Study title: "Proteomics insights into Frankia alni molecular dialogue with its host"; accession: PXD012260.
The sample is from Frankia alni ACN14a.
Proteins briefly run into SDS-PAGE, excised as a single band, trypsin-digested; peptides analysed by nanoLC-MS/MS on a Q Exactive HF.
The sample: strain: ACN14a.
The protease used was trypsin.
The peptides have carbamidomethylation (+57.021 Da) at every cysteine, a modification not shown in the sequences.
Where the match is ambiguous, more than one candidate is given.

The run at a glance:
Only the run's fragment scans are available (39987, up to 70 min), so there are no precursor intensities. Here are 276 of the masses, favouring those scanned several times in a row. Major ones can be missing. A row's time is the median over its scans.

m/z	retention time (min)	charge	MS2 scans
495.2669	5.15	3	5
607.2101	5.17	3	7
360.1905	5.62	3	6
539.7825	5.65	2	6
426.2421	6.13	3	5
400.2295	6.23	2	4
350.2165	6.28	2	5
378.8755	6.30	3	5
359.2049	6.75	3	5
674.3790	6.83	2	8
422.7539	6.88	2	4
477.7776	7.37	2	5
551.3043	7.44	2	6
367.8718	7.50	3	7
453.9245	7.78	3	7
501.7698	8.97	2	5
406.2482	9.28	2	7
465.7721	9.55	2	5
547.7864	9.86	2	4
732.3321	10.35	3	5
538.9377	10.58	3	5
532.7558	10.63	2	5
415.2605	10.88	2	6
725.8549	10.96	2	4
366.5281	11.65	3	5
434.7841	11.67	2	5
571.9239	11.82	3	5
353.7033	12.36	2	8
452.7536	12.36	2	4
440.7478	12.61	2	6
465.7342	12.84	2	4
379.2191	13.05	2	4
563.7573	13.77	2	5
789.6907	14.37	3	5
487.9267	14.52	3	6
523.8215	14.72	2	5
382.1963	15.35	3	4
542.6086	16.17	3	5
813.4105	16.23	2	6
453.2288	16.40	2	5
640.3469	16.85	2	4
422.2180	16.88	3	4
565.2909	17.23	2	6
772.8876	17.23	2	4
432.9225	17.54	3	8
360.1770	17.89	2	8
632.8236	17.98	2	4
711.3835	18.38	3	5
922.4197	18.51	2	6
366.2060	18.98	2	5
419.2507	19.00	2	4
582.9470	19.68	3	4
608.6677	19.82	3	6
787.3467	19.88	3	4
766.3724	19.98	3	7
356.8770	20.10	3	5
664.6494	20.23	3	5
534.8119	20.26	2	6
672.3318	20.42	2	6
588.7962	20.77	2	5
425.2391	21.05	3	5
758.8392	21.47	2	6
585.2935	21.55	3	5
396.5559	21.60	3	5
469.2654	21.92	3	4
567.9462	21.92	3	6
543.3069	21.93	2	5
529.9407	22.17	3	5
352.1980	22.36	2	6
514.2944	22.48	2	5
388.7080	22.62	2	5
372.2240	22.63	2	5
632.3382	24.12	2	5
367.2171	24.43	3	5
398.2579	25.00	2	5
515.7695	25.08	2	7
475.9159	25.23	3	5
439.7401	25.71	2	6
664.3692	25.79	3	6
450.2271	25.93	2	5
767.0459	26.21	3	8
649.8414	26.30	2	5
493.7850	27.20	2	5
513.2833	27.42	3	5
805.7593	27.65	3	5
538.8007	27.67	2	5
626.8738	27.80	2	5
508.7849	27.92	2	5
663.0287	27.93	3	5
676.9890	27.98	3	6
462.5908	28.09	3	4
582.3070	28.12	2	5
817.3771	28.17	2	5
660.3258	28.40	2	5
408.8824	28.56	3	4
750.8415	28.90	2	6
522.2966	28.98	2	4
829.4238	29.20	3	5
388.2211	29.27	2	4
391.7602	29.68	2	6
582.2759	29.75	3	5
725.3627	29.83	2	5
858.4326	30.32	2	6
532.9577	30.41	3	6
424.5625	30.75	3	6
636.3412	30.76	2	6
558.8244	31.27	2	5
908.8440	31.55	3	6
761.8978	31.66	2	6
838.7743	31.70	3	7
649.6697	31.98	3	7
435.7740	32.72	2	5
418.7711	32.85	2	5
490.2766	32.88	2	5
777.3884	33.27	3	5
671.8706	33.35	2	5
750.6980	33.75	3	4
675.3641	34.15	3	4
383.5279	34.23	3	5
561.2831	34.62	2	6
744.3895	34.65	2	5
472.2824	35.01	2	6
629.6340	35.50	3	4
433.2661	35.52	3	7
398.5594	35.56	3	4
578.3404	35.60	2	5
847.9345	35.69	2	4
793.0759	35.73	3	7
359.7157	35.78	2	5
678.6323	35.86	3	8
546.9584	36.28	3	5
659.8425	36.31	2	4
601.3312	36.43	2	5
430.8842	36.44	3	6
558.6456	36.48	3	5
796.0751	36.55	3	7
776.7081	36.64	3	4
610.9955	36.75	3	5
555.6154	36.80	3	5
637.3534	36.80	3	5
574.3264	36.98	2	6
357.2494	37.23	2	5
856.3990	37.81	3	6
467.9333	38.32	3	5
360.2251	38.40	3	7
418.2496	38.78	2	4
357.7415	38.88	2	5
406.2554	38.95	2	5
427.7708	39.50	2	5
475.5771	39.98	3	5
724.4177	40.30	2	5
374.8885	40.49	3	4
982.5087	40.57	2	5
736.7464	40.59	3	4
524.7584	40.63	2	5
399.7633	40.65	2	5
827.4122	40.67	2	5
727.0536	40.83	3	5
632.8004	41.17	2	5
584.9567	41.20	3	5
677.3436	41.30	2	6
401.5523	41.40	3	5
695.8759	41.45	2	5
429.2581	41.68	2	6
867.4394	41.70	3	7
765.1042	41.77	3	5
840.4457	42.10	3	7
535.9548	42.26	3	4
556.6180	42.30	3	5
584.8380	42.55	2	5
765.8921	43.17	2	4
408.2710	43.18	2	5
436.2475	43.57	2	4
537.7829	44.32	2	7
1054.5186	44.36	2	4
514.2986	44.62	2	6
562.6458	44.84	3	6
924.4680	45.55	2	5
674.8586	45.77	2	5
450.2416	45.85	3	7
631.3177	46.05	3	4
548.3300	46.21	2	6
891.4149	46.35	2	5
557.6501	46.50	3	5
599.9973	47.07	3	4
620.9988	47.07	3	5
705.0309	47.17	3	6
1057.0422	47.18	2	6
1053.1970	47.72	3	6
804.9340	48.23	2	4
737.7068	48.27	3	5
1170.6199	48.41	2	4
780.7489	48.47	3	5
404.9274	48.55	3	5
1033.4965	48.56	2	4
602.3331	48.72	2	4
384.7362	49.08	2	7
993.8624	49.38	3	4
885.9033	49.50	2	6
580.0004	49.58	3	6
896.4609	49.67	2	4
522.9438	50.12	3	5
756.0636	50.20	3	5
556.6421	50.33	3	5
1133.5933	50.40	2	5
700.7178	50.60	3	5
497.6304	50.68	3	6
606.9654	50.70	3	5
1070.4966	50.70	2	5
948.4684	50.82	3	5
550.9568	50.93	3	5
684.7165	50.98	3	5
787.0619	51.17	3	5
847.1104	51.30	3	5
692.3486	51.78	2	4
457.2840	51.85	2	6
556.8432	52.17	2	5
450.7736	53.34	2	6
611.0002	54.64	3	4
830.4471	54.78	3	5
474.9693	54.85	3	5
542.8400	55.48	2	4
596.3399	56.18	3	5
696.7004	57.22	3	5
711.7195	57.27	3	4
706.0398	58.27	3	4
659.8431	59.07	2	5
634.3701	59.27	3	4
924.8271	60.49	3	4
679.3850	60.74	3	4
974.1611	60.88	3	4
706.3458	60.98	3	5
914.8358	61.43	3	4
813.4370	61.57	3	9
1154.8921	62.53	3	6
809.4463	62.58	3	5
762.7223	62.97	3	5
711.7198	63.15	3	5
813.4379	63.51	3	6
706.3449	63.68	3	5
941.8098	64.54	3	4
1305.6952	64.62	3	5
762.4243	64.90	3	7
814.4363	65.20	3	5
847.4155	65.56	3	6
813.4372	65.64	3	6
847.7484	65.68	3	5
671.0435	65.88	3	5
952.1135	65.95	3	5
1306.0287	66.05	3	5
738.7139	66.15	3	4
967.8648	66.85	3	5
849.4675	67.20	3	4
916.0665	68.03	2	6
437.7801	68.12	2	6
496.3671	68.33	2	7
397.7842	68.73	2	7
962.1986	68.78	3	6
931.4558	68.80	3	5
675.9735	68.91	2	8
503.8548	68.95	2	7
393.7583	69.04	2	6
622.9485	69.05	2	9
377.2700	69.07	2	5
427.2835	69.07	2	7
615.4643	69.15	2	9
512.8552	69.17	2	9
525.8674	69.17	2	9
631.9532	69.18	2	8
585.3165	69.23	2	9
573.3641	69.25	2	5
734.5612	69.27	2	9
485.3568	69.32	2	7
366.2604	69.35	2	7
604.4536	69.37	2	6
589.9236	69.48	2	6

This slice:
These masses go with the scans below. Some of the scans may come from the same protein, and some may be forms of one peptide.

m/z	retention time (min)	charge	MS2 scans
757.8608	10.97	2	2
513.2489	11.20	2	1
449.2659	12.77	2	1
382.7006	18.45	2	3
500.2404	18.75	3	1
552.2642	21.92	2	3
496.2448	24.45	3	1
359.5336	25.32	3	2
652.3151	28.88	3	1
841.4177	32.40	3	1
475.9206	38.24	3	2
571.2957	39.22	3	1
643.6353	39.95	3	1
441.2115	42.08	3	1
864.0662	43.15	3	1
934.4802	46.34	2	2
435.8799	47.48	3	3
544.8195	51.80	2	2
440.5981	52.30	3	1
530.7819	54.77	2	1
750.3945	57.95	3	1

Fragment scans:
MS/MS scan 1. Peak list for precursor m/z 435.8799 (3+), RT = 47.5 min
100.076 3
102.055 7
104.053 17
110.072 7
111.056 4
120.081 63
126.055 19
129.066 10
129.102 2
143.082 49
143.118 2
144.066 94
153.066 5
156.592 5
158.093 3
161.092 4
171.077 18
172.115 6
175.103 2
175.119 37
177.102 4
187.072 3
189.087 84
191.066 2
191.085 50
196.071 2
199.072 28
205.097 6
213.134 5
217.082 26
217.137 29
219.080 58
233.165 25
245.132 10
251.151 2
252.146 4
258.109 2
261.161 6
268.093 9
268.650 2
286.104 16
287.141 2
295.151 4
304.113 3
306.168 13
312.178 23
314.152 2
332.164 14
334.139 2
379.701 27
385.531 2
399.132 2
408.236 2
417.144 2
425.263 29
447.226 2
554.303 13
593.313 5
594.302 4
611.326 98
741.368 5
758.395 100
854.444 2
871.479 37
Assignments: 758.395: y6; 611.326: y5; 189.087: a2; 120.081: imm(F); 219.080: int SM; 191.085: int SM-CO; 175.119: y1; 871.479: y7; 425.263: y3; 217.137: int ML-CO; 199.072: b2-H2O; 379.701: y6²⁺; 217.082: b2; 233.165: int LF-CO; 312.178: y2; 104.053: imm(M); 286.104: b3-H2O; 332.164: int SML; 306.168: y5²⁺; 554.303: y4; 245.132: int ML; 110.072: imm(H); 102.055: imm(E); 261.161: int LF; 205.097: int FG; 156.592: y2²⁺; 593.313: y5-H2O; 741.368: y6-NH3; 213.134: y3²⁺; 295.151: y2-NH3; 594.302: y5-NH3; 177.102: int FG-CO; 187.072: int GE; 304.113: b3; 158.093: y1-NH3; 314.152: int SML-H2O; 417.144: b4-H2O; 334.139: int FGE; 408.236: y3-NH3; 268.650: y4-H2O²⁺; 447.226: int LFGE; 251.151: int LH
Best hit: DTSMLFGELHR, almost certain
Protein: Tellurium resistance protein (terE, Q0RNC4)

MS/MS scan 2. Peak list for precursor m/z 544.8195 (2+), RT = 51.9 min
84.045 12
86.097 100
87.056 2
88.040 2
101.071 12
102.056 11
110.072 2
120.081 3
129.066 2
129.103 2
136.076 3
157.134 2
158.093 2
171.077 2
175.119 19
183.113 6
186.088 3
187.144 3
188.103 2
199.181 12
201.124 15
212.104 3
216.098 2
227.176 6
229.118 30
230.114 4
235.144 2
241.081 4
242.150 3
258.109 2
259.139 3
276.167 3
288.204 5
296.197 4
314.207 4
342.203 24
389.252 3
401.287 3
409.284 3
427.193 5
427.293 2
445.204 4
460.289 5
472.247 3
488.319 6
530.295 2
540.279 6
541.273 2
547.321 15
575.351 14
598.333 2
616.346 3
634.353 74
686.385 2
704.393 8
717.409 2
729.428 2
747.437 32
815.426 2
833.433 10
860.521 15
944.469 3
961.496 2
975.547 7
Assignments: 86.097: imm(L/I); 634.353: y6; 747.437: y7; 229.118: b2; 342.203: b3; 175.119: y1; 860.521: y8; 201.124: a2; 547.321: y5; 199.181: int LL-CO; 975.547: y9; 227.176: int LL; 460.289: y4; 314.207: a3; 276.167: y2; 259.139: y2-NH3; 389.252: y3; 616.346: y6-H2O; 158.093: y1-NH3; 88.040: imm(D); 530.295: y5-NH3; 729.428: y7-H2O
Best hit: LDLLSSAITR, almost certain
Protein: Tellurium resistance protein (terE, Q0RNC4)

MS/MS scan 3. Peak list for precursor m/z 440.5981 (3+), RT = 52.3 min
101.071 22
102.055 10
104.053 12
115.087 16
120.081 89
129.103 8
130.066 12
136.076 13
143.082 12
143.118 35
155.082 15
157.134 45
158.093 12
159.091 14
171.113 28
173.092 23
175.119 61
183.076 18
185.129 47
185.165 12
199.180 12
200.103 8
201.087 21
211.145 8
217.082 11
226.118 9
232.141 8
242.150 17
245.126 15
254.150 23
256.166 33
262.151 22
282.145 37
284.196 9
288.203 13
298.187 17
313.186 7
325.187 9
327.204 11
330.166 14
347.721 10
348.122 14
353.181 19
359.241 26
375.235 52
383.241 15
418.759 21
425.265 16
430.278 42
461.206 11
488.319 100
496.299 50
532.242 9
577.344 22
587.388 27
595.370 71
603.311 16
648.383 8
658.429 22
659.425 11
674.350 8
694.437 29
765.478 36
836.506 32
Assignments: 595.370: y5; 175.119: y1; 496.299: y4; 282.145: b3-H2O; 765.478: y7; 256.166: int ALA; 836.506: y8; 694.437: y6; 173.092: a2; 201.087: b2; 418.759: y8²⁺; 353.181: b4-H2O; 183.076: b2-H2O; 242.150: int AVA; 298.187: y5²⁺; 425.265: y3; 383.241: y7²⁺; 288.203: y2; 158.093: y1-NH3; 327.204: int ALAA; 102.055: a1; 347.721: y6²⁺; 284.196: int VAL
Best hit: EAVALAAVVAHLR, almost certain
Protein: Helicase HerA central domain-containing protein (FRAAL2645, Q0RMG0)
Apparently also in the isolation window: MSELAQAVLLSR (3+, m/z 439.91): 262.151: y2; 348.122: b3; 375.235: y3; 461.206: b4; 488.319: y4; 532.242: b5; 587.388: y5; 658.429: y6

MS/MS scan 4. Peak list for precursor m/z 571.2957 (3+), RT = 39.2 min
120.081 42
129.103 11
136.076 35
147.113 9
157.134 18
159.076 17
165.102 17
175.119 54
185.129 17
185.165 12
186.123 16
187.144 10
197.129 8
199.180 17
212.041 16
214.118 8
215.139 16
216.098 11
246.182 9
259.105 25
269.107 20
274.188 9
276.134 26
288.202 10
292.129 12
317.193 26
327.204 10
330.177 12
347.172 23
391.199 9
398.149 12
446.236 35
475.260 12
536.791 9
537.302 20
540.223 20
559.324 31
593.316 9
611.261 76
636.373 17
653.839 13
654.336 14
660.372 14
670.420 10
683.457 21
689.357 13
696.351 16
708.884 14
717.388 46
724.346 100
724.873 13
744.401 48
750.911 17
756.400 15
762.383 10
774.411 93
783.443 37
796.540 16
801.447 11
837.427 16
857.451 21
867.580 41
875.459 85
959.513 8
Assignments: 724.346: b7; 774.411: y8; 875.459: y9; 611.261: b6; 175.119: y1; 717.388: y7; 446.236: y4; 559.324: y5; 317.193: y3; 857.451: y9-H2O; 540.223: b5; 269.107: b2; 157.134: int AL-CO; 159.076: int TG; 185.129: int AL; 696.351: a7; 837.427: b8; 215.139: int IT; 756.400: y8-H2O; 660.372: y6; 398.149: b3; 216.098: int TGG; 327.204: int AAAL; 187.144: int IT-CO; 214.118: int AAA; 197.129: int IT-H2O
Best hit: MHEAAALITGGTLEAAR, almost certain
Protein: Acetoin utilization protein AcuC (acuC, Q0RDY9)
Apparently also in the isolation window: GSNVFVYQVK (2+, m/z 570.80): 147.113: y1; 246.182: y2; 259.105: b3; 537.302: y4; 636.373: y5; 783.443: y6

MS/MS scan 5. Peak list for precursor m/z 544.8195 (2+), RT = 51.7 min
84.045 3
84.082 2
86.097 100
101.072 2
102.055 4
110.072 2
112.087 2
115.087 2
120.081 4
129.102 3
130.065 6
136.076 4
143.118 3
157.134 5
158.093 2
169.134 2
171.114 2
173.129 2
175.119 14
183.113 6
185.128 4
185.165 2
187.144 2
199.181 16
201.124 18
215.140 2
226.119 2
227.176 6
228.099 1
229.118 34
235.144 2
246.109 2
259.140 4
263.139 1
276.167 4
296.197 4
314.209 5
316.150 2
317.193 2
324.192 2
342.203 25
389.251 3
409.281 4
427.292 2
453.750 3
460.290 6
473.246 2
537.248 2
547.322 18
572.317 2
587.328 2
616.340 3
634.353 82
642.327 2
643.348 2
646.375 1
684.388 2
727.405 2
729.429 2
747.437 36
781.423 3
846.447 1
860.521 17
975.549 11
The same precursor as scan 2 and at about the same time. Shared peaks include that scan's y2, y3, y4, y5, y6, y7, y8 and y9.
Assignments: 86.097: imm(L/I); 634.353: y6; 747.437: y7; 229.118: b2; 342.203: b3; 201.124: a2; 547.322: y5; 860.521: y8; 199.181: int LL-CO; 175.119: y1; 975.549: y9; 227.176: int LL; 460.290: y4; 157.134: int AI-CO; 314.209: a3; 259.140: y2-NH3; 276.167: y2; 185.128: int AI; 389.251: y3; 616.340: y6-H2O; 729.429: y7-H2O; 246.109: int SSA; 187.144: int IT-CO; 158.093: y1-NH3; 215.140: int IT; 112.087: imm(R-NH3); 324.192: b3-H2O; 228.099: int SSA-H2O
Best hit: LDLLSSAITR, almost certain
Protein: Tellurium resistance protein (terE, Q0RNC4)

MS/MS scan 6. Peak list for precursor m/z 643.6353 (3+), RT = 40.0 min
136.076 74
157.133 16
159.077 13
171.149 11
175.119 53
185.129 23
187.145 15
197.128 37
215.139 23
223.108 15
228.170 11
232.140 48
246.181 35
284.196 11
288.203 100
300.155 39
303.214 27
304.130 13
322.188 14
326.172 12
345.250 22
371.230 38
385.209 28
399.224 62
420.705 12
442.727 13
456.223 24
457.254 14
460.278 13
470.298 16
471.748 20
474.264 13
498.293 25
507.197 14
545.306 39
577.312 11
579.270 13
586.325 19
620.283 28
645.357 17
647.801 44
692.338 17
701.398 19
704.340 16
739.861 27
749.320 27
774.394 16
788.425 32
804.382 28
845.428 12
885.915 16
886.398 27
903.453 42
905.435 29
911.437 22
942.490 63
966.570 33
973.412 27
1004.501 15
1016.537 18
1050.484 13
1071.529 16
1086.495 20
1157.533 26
Assignments: 136.076: imm(Y); 175.119: y1; 232.140: y2; 647.801: y11²⁺; 620.283: y5; 804.382: y14²⁺; 739.861: y13²⁺; 749.320: y6; 973.412: y8; 1157.533: y10; 1086.495: y9; 885.915: y15²⁺; 704.340: y12²⁺; 507.197: y4; 322.188: int ALH; 579.270: y10²⁺; 159.077: b2; 304.130: b3-H2O
Best hit: ASYEALHALSHELCDGR, almost certain
Protein: Acetoin utilization protein AcuC (acuC, Q0RDY9)

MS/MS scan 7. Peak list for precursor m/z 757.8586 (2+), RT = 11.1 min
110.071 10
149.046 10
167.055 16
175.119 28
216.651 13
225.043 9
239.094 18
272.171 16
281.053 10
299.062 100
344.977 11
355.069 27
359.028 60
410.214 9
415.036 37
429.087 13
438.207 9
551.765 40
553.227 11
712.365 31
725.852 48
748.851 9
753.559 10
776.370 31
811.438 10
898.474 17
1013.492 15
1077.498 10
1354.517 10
Assignments: 725.852: precursor-CH4SO²⁺; 776.370: y8; 175.119: y1; 898.474: y10-CH4SO; 272.171: y2; 1013.492: y11-CH4SO; 110.071: imm(H); 1077.498: y11; 811.438: y9-CH4SO; 748.851: precursor-H2O²⁺; 438.207: b5; 410.214: a5
Best hit: AATGHDSVGATAGM[Oxidation]PR, highly likely
Protein: Acetoin utilization protein AcuC (acuC, Q0RDY9)

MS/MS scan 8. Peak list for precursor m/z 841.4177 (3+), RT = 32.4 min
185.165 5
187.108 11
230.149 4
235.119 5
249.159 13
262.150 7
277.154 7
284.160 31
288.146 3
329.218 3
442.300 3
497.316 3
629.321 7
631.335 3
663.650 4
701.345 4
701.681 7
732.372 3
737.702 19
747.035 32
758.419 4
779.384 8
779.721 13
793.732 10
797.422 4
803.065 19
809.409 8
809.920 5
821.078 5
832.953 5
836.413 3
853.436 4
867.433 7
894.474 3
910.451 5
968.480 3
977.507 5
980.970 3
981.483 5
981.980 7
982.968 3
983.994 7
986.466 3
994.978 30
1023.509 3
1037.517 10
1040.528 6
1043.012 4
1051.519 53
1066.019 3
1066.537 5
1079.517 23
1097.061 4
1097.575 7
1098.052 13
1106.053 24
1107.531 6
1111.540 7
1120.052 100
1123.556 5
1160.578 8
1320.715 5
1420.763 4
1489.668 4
Assignments: 1120.052: b19²⁺; 1051.519: b18²⁺; 284.160: y3; 994.978: b17²⁺; 1079.517: b9; 249.159: a2; 187.108: y2; 277.154: b2; 867.433: b7; 1111.540: b19-NH3²⁺; 977.507: y18²⁺; 235.119: int HP; 1123.556: y20²⁺; 1489.668: b13; 1043.012: b18-NH3²⁺; 986.466: b17-NH3²⁺
Best hit: LYYEAARPDGSHELRTELHPAP, highly likely
Protein: Uncharacterized protein (FRAAL3801, Q0RJ68)
Apparently also in the isolation window: TKVLLFNSPSNPTGAVHKPEEVR (3+, m/z 840.79): 230.149: b2; 329.218: b3; 442.300: b4; 629.321: y5; 894.474: y7

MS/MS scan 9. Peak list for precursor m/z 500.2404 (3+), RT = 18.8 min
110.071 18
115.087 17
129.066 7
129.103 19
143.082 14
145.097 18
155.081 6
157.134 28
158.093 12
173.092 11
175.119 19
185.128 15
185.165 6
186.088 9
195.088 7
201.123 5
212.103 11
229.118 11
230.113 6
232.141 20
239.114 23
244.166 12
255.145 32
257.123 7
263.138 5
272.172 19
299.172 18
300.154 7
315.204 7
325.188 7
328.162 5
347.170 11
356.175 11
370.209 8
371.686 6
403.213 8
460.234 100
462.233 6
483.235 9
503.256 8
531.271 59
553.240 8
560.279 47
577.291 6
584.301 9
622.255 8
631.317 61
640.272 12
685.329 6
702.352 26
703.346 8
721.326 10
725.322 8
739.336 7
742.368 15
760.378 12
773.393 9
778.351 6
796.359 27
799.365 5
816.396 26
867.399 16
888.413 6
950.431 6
Compared with scan 7, the neutral mass is about 16.00 Da lighter. Shared peaks include scan 7's y1 and y2. Shifted by that mass: that scan's y8 to 760.378.
Assignments: 460.234: y4; 531.271: y5; 255.145: y2-NH3; 796.359: b9; 175.119: y1; 272.172: y2; 110.071: imm(H); 145.097: int AT-CO; 115.087: a2; 867.399: b10; 742.368: y8-H2O; 143.082: b2; 158.093: y1-NH3; 760.378: y8; 640.272: b7; 173.092: int AT; 212.103: int ATG-H2O; 721.326: b8-H2O; 622.255: b7-H2O; 553.240: b6; 403.213: y3; 739.336: b8; 195.088: int GH; 129.066: int GA; 155.081: int AT-H2O; 950.431: b11-H2O; 371.686: y8-H2O²⁺; 778.351: b9-H2O; 230.113: int ATG
Best hit: AATGHDSVGATAGMPR, almost certain
Protein: Acetoin utilization protein AcuC (acuC, Q0RDY9)

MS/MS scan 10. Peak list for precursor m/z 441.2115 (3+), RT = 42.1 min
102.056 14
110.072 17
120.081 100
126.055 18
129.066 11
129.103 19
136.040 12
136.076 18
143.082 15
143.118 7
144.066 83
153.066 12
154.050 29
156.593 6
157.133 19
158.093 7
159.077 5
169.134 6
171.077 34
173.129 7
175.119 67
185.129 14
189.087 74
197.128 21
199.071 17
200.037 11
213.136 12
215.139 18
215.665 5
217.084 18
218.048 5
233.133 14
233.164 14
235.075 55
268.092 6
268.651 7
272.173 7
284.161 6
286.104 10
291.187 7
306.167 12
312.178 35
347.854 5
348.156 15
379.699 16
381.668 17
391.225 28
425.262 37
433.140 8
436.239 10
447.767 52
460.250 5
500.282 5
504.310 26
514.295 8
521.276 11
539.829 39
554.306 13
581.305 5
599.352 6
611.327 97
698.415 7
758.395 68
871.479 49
Relative to scan 1, the neutral mass is about 15.99 Da heavier. Recurring here: that scan's y3, y3²⁺, y4, y5, y5²⁺, y6, y6²⁺ and y7.
Assignments: 120.081: imm(F); 611.327: y5; 189.087: a2; 758.395: y6; 175.119: y1; 235.075: int SM[Oxidation]; 871.479: y7; 425.262: y3; 312.178: y2; 217.084: b2; 199.071: b2-H2O; 110.072: imm(H); 379.699: y6²⁺; 348.156: int SM[Oxidation]L; 102.056: imm(E); 554.306: y4; 213.136: y3²⁺; 306.167: y5²⁺; 286.104: b3-H2O; 436.239: y7²⁺; 433.140: b4-H2O; 158.093: y1-NH3; 268.651: y4-H2O²⁺; 156.593: y2²⁺
Best hit: DTSM[Oxidation]LFGELHR, almost certain
Protein: Tellurium resistance protein (terE, Q0RNC4)

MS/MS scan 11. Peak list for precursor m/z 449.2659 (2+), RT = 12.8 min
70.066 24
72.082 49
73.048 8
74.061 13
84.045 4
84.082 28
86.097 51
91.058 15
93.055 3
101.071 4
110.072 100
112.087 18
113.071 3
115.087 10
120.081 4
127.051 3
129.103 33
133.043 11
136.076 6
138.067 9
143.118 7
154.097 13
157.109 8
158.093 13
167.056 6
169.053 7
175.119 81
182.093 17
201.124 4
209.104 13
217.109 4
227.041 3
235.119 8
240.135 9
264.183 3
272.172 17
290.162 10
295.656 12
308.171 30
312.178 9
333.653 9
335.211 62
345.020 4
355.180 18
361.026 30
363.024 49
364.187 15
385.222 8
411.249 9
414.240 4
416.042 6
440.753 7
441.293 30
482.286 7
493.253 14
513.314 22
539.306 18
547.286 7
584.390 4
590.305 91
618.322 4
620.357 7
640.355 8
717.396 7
Assignments: 175.119: y1; 335.211: y5²⁺; 86.097: imm(L/I); 70.066: imm(P); 513.314: y4; 112.087: imm(R-NH3); 158.093: y1-NH3; 157.109: y1-H2O; 385.222: b3; 440.753: precursor-NH3²⁺; 201.124: a2; 84.045: imm(Q-NH3); 101.071: imm(Q)
Best hit: IDRPLQR, less likely
Protein: Helicase HerA central domain-containing protein (FRAAL2645, Q0RMG0), if the peptide is right

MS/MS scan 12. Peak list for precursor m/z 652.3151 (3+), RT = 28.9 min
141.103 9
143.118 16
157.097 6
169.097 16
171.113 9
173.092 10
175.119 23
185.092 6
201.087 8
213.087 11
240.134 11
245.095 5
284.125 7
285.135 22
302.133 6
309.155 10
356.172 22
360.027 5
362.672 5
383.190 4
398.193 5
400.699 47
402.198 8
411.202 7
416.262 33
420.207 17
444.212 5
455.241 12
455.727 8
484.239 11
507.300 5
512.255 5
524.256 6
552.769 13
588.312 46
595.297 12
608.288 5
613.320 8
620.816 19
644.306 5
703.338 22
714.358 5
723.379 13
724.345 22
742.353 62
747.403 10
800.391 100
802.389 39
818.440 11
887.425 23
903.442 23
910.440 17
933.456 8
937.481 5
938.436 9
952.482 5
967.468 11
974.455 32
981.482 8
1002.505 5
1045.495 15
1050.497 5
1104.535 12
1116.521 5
Assignments: 800.391: y8; 742.353: b7; 400.699: y8²⁺; 588.312: y6; 416.262: y4; 974.455: y10; 175.119: y1; 887.425: y9; 703.338: y7; 285.135: b2; 724.345: b7-H2O; 356.172: b3; 420.207: b8²⁺; 910.440: b9; 143.118: int AV-CO; 169.097: int PA; 1045.495: y11; 455.241: b4; 595.297: b6-H2O; 213.087: int PD; 240.134: int PAA; 171.113: int AV; 141.103: int PA-CO; 455.727: b9²⁺; 981.482: b10; 411.202: b8-H2O²⁺; 157.097: int VG; 185.092: int SP; 362.672: b7-H2O²⁺; 1050.497: b11-H2O; 1116.521: y12; 444.212: y9²⁺; 714.358: a7
Best hit: FHAVGTEPAASSPDGDGALR, almost certain
Protein: Uncharacterized protein (FRAAL3801, Q0RJ68)

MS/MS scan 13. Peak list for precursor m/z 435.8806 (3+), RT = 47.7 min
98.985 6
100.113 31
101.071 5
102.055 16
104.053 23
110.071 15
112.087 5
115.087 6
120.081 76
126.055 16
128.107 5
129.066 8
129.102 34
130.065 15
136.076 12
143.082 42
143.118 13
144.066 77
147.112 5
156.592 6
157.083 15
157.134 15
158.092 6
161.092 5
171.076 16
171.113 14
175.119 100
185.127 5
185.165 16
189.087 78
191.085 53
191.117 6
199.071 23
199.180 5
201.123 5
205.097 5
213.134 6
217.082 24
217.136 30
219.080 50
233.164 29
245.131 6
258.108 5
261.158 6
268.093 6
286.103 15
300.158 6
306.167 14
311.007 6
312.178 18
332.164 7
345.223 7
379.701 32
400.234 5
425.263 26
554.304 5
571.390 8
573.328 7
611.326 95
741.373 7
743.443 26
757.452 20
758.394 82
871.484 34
The same precursor as scan 1 and at about the same time. Shared peaks include that scan's y3, y3²⁺, y4, y5, y5²⁺, y6, y6²⁺ and y7.
Assignments: 175.119: y1; 611.326: y5; 758.394: y6; 189.087: a2; 120.081: imm(F); 191.085: int SM-CO; 219.080: int SM; 871.484: y7; 379.701: y6²⁺; 217.136: int ML-CO; 233.164: int LF-CO; 425.263: y3; 217.082: b2; 199.071: b2-H2O; 104.053: imm(M); 312.178: y2; 102.055: imm(E); 110.071: imm(H); 286.103: b3-H2O; 306.167: y5²⁺; 332.164: int SML; 741.373: y6-NH3; 300.158: int GEL; 213.134: y3²⁺; 261.158: int LF; 156.592: y2²⁺; 158.092: y1-NH3; 245.131: int ML; 554.304: y4; 205.097: int FG; 112.087: imm(R-NH3)
Best hit: DTSMLFGELHR, almost certain
Protein: Tellurium resistance protein (terE, Q0RNC4)

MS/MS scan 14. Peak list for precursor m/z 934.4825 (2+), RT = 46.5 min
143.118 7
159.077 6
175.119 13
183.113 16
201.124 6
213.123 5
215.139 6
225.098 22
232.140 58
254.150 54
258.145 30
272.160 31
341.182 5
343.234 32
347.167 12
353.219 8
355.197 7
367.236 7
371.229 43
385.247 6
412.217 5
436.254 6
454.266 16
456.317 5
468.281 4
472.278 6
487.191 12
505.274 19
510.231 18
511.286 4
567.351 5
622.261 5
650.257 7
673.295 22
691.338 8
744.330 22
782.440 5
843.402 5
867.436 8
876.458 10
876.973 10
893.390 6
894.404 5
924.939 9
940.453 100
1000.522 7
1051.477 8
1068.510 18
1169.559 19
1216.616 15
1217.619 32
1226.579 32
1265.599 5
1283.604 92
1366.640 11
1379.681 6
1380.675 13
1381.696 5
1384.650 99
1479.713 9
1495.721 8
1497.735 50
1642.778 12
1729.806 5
Assignments: 940.453: y8; 1384.650: y13; 1283.604: y12; 232.140: y2; 254.150: b3-H2O; 1497.735: y14; 371.229: b4; 343.234: a4; 1226.579: y11; 272.160: b3; 258.145: int SAV; 744.330: y6; 673.295: y5; 1169.559: y10; 1068.510: y9; 510.231: y4; 183.113: b2-H2O; 175.119: y1; 347.167: y3; 1366.640: y13-H2O; 1479.713: y14-H2O; 353.219: b4-H2O; 1051.477: y9-NH3; 201.124: b2; 215.139: int LT; 159.077: int SA; 385.247: int AVLT; 1265.599: y12-H2O; 567.351: b6-H2O; 782.440: b9-H2O; 843.402: y7
Best hit: ISAVLTGGTQPVAYYDGR, almost certain
Protein: Uncharacterized protein (FRAAL3801, Q0RJ68)

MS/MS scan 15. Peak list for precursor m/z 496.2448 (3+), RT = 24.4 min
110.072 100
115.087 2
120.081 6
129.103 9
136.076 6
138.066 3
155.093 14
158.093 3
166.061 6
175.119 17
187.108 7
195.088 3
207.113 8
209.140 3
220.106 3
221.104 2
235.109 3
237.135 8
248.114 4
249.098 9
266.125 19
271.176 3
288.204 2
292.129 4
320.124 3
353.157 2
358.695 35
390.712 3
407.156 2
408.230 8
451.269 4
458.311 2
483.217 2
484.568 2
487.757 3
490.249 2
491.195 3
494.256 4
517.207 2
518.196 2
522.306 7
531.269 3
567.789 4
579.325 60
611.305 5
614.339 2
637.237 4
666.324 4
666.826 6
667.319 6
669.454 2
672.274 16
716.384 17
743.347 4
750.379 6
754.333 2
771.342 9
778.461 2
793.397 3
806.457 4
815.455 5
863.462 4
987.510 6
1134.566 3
Assignments: 110.072: imm(H); 579.325: y5; 358.695: y6²⁺; 266.125: b2; 175.119: y1; 716.384: y6; 672.274: b6; 249.098: b2-NH3; 771.342: b7; 408.230: y7²⁺; 207.113: int SF-CO; 237.135: int VH; 522.306: y4; 987.510: y9; 136.076: imm(Y); 666.826: y12-NH3²⁺; 120.081: imm(F); 611.305: y11²⁺; 815.455: y7; 248.114: b2-H2O; 292.129: int SFG; 666.324: y12-H2O²⁺; 451.269: y3; 567.789: y10²⁺; 743.347: a7; 494.256: y9²⁺; 195.088: int HG; 209.140: int VH-CO; 320.124: int FGD; 235.109: int SF; 271.176: y2-NH3; 158.093: y1-NH3; 1134.566: y10; 407.156: int SFGD; 353.157: b3; 483.217: b9²⁺; 288.204: y2
Best hit: HQSFGDVHGAYIR, almost certain
Protein: Tellurium resistance protein (terE, Q0RNC4)

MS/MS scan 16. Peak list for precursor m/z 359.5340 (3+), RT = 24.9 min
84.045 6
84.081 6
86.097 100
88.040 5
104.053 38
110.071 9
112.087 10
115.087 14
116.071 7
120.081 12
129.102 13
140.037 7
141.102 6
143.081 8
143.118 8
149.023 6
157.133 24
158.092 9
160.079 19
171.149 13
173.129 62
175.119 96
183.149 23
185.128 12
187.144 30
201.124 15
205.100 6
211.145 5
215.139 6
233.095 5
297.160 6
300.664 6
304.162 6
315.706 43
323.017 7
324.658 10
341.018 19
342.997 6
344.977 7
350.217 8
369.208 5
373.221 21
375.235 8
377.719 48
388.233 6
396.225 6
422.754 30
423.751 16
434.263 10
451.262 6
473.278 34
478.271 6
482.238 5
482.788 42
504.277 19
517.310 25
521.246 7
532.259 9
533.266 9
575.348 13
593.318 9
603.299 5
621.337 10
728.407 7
Assignments: 175.119: y1; 315.706: y5²⁺; 104.053: imm(M); 473.278: y8²⁺; 422.754: y7²⁺; 373.221: y6²⁺; 112.087: imm(R-NH3); 158.092: y1-NH3; 728.407: y6-NH3; 205.100: a2; 88.040: imm(D); 233.095: b2
Best hit: MTVDVTVRR, almost certain
Protein: NAD kinase (nadK, Q0RFC4)

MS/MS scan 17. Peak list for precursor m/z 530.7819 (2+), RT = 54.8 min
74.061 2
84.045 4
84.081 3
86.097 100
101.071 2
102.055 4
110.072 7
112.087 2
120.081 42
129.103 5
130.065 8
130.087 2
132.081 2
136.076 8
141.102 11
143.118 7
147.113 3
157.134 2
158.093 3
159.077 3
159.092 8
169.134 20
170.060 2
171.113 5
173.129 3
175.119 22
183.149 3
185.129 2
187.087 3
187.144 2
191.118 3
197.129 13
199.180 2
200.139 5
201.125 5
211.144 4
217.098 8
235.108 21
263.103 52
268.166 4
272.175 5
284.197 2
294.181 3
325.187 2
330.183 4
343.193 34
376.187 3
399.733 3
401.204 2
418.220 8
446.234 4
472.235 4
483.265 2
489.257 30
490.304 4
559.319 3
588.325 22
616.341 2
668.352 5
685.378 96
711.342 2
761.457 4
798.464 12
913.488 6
Assignments: 86.097: imm(L/I); 685.378: y6; 263.103: b2; 120.081: imm(F); 343.193: y6²⁺; 489.257: y4; 175.119: y1; 588.325: y5; 235.108: a2; 169.134: int PV-CO; 197.129: int PV; 798.464: y7; 159.092: imm(W); 418.220: y3; 143.118: int VA-CO; 913.488: y8; 668.352: y6-NH3; 171.113: int VA; 268.166: int PVA; 211.144: int LP; 472.235: y4-NH3; 183.149: int LP-CO; 399.733: y7²⁺; 158.093: y1-NH3; 376.187: b3; 325.187: int PVAG; 112.087: imm(R-NH3)
Best hit: FDLPVAGWR, almost certain
Protein: NAD kinase (nadK, Q0RFC4)

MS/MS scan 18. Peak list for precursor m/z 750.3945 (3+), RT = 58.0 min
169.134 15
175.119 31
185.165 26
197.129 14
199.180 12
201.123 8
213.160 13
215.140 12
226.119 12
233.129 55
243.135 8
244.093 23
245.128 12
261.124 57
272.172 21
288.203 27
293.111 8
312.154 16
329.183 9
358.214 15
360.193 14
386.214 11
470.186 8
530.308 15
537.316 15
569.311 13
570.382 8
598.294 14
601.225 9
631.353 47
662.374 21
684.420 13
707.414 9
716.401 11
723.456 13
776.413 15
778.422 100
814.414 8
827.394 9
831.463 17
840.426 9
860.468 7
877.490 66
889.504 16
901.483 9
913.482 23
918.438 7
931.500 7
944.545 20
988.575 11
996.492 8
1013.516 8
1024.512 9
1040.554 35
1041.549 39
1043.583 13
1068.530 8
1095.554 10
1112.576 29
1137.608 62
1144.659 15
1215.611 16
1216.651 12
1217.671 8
Assignments: 778.422: y6; 877.490: y7; 1137.608: y9; 261.124: int PY; 233.129: int PY-CO; 631.353: y5; 1041.549: y8 iso1; 1040.554: y8; 175.119: y1; 1112.576: b11; 288.203: y2; 913.482: b8; 244.093: int DAG; 169.134: a2; 530.308: y4; 358.214: int PFL; 360.193: int PYV; 197.129: b2; 569.311: y9²⁺; 226.119: int GAP; 245.128: int PF; 1095.554: b11-NH3; 1024.512: b10-NH3; 860.468: y7-NH3
Best hit: VPFLLNNDAGAPYVFTQNLR, almost certain
Protein: Helicase HerA central domain-containing protein (FRAAL2645, Q0RMG0)

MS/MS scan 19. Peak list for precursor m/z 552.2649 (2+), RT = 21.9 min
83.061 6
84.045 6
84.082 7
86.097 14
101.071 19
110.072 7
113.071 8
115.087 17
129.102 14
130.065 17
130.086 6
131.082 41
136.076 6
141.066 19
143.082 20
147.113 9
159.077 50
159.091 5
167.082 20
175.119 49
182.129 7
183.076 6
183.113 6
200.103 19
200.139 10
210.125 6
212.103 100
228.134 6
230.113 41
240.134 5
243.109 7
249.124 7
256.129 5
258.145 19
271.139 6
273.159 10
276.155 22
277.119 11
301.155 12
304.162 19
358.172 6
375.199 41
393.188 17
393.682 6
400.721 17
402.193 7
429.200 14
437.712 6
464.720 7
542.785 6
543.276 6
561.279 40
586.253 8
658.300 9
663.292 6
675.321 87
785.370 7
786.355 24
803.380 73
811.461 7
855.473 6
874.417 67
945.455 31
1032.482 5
Assignments: 212.103: b3-H2O; 675.321: y5; 803.380: y6; 874.417: y7; 159.077: b2; 175.119: y1; 131.082: a2; 375.199: y3; 230.113: b3; 561.279: y4; 945.455: y8; 786.355: y6-NH3; 143.082: int AA; 141.066: b2-H2O; 101.071: imm(Q); 304.162: y2; 200.103: int AQ; 393.188: y6-H2O²⁺; 115.087: int AA-CO; 429.200: y7-NH3²⁺; 658.300: y5-NH3; 243.109: int QN; 785.370: y6-H2O; 402.193: y6²⁺; 464.720: y8-NH3²⁺; 393.682: y6-NH3²⁺; 437.712: y7²⁺; 358.172: y3-NH3; 271.139: int AAQ; 84.045: imm(E-H2O); 159.091: imm(W); 1032.482: y9
Best hit: ASAAQNWAER, almost certain
Protein: Uncharacterized protein (FRAAL3801, Q0RJ68)

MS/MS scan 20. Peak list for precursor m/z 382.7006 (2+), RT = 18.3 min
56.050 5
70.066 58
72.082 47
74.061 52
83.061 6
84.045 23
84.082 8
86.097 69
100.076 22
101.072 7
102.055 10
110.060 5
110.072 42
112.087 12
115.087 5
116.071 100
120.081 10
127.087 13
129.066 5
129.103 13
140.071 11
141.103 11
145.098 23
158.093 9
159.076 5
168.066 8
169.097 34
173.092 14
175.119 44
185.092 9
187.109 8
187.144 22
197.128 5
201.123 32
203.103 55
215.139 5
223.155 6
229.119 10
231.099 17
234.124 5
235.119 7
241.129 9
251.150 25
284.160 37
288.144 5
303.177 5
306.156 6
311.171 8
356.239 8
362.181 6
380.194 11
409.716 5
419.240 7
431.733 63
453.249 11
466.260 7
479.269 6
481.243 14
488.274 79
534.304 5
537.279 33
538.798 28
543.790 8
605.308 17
Assignments: 116.071: y1; 86.097: imm(L/I); 70.066: imm(P); 203.103: a2; 74.061: a1; 110.072: imm(H); 284.160: y3; 169.097: y2-H2O; 84.045: imm(E-H2O); 231.099: b2; 481.243: b4; 453.249: a4; 380.194: int ELH; 102.055: imm(E); 187.109: y2; 419.240: int LHPA; 306.156: int HPA; 362.181: int ELH-H2O; 534.304: y5
Best hit: TELHPAP, highly likely
Protein: Uncharacterized protein (FRAAL3801, Q0RJ68)

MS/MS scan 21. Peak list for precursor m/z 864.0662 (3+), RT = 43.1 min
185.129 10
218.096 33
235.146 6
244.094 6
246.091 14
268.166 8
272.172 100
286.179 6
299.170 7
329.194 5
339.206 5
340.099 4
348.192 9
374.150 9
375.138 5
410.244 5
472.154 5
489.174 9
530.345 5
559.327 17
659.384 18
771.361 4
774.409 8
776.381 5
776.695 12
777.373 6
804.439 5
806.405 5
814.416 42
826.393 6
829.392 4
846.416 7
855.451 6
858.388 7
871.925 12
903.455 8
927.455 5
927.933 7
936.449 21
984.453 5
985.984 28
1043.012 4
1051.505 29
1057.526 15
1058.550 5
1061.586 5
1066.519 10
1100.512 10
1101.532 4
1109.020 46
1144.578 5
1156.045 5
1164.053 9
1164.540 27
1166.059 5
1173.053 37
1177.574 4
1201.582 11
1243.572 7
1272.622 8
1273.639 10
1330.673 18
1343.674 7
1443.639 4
Assignments: 272.172: y2; 185.129: b2; 348.192: b3; 858.388: y15²⁺; 776.381: b7; 984.453: y8
Best hit: IAYVDVDVHHGDGVQ[Deamidated]TAFYDDPR, about even
Protein: Acetoin utilization protein AcuC (acuC, Q0RDY9), if the peptide is right

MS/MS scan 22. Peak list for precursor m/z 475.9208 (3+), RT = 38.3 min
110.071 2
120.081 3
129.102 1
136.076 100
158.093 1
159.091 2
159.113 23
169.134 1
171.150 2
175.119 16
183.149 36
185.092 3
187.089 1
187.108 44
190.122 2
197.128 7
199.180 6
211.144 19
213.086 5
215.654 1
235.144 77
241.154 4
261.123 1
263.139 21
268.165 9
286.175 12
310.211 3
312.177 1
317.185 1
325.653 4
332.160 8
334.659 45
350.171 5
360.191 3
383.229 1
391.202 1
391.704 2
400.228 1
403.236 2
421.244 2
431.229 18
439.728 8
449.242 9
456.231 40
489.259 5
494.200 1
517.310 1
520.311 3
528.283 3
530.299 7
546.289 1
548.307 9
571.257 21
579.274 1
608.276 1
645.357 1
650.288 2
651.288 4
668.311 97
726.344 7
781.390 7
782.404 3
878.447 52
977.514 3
Assignments: 136.076: imm(Y); 668.311: y6; 235.144: a2; 878.447: y8; 334.659: y6²⁺; 187.108: int VS; 456.231: y4; 183.149: int PL-CO; 159.113: int VS-CO; 571.257: y5; 263.139: b2; 211.144: int PL; 431.229: b4-H2O; 175.119: y1; 286.175: int VSV; 548.307: b5; 449.242: b4; 268.165: int VSV-H2O; 332.160: b3-H2O; 439.728: y8²⁺; 781.390: y7; 197.128: int VP; 530.299: b5-H2O; 489.259: y9²⁺; 213.086: int PD; 350.171: b3; 325.653: y6-H2O²⁺; 651.288: y6-NH3; 185.092: int PD-CO; 977.514: y9; 520.311: a5; 310.211: int VPL; 421.244: a4; 110.071: imm(H); 312.177: y2; 494.200: int PDGSH; 391.202: y7²⁺; 383.229: int SVVP; 169.134: int VP-CO; 158.093: y1-NH3; 645.357: b6
Best hit: YVSVVPLPDGSHR, almost certain
Protein: Uncharacterized protein (FRAAL3801, Q0RJ68)

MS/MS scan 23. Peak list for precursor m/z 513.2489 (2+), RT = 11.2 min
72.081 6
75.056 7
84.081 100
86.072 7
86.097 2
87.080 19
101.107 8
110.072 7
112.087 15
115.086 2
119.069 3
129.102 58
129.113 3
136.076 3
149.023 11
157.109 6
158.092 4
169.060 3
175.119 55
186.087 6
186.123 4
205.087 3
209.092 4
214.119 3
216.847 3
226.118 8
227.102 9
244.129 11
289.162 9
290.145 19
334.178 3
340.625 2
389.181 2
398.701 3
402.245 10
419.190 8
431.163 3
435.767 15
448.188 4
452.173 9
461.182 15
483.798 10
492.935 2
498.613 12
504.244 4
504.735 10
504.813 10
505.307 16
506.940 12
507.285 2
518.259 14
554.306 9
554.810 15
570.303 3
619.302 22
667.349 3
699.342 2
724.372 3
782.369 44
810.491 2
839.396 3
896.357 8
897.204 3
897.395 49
Assignments: 84.081: imm(K-NH3); 175.119: y1; 897.395: y7; 782.369: y6; 619.302: y5; 290.145: y2; 112.087: imm(R-NH3); 518.259: y4; 244.129: b2; 504.735: precursor-NH3²⁺; 227.102: b2-NH3; 101.107: a1; 226.118: b2-H2O; 419.190: y3; 72.081: imm(V); 157.109: y1-H2O; 504.244: precursor-H2O²⁺; 158.092: y1-NH3; 129.113: imm(R); 136.076: imm(Y); 389.181: b3-H2O
Best hit: KDYTVEDR, almost certain
Protein: NAD kinase (nadK, Q0RFC4)

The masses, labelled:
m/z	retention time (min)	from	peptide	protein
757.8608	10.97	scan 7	AATGHDSVGATAGM[Oxidation]PR	acuC
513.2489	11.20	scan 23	KDYTVEDR	nadK
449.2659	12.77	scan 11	IDRPLQR (only a guess)	Helicase HerA central domain-containing protein (Q0RMG0), if the peptide is right
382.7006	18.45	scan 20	TELHPAP	Uncharacterized protein (Q0RJ68)
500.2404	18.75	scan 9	AATGHDSVGATAGMPR	acuC
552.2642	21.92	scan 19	ASAAQNWAER	Uncharacterized protein (Q0RJ68)
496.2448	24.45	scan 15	HQSFGDVHGAYIR	terE
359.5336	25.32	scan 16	MTVDVTVRR	nadK
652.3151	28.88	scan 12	FHAVGTEPAASSPDGDGALR	Uncharacterized protein (Q0RJ68)
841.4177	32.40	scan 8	LYYEAARPDGSHELRTELHPAP	Uncharacterized protein (Q0RJ68)
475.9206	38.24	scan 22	YVSVVPLPDGSHR	Uncharacterized protein (Q0RJ68)
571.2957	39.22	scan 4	MHEAAALITGGTLEAAR	acuC
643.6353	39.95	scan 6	ASYEALHALSHELCDGR	acuC
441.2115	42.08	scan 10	DTSM[Oxidation]LFGELHR	terE
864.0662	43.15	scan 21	IAYVDVDVHHGDGVQ[Deamidated]TAFYDDPR (only a guess)	acuC, if the peptide is right
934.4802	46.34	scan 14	ISAVLTGGTQPVAYYDGR	Uncharacterized protein (Q0RJ68)
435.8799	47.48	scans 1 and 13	DTSMLFGELHR	terE
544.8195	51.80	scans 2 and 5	LDLLSSAITR	terE
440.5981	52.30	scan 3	EAVALAAVVAHLR	Helicase HerA central domain-containing protein (Q0RMG0)
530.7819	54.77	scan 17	FDLPVAGWR	nadK
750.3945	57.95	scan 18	VPFLLNNDAGAPYVFTQNLR	Helicase HerA central domain-containing protein (Q0RMG0)

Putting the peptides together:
- Scans 1, 2, 5, 10, 13 and 15: 3 peptides of Tellurium resistance protein (terE, Q0RNC4). These scans cover residues 95-104, 118-130 and 152-162 of its 191 residues.
- Scans 3 and 18: 2 peptides of Helicase HerA central domain-containing protein (FRAAL2645, Q0RMG0). These scans cover residues 678-697 and 1116-1128 of its 1752 residues. Scan 11 may belong here too.
- Scans 4, 6, 7 and 9: 3 peptides of Acetoin utilization protein AcuC (acuC, Q0RDY9). These scans cover residues 114-130, 293-309 and 360-375 of its 422 residues. Scan 21 may belong here too.
- Scans 8, 12, 14, 19, 20 and 22: 6 peptides of Uncharacterized protein (FRAAL3801, Q0RJ68). These scans cover residues 174-201 and 213-267 of its 267 residues.
- Scans 16, 17 and 23: 3 peptides of NAD kinase (nadK, Q0RFC4). These scans cover residues 117-133 and 282-290 of its 295 residues.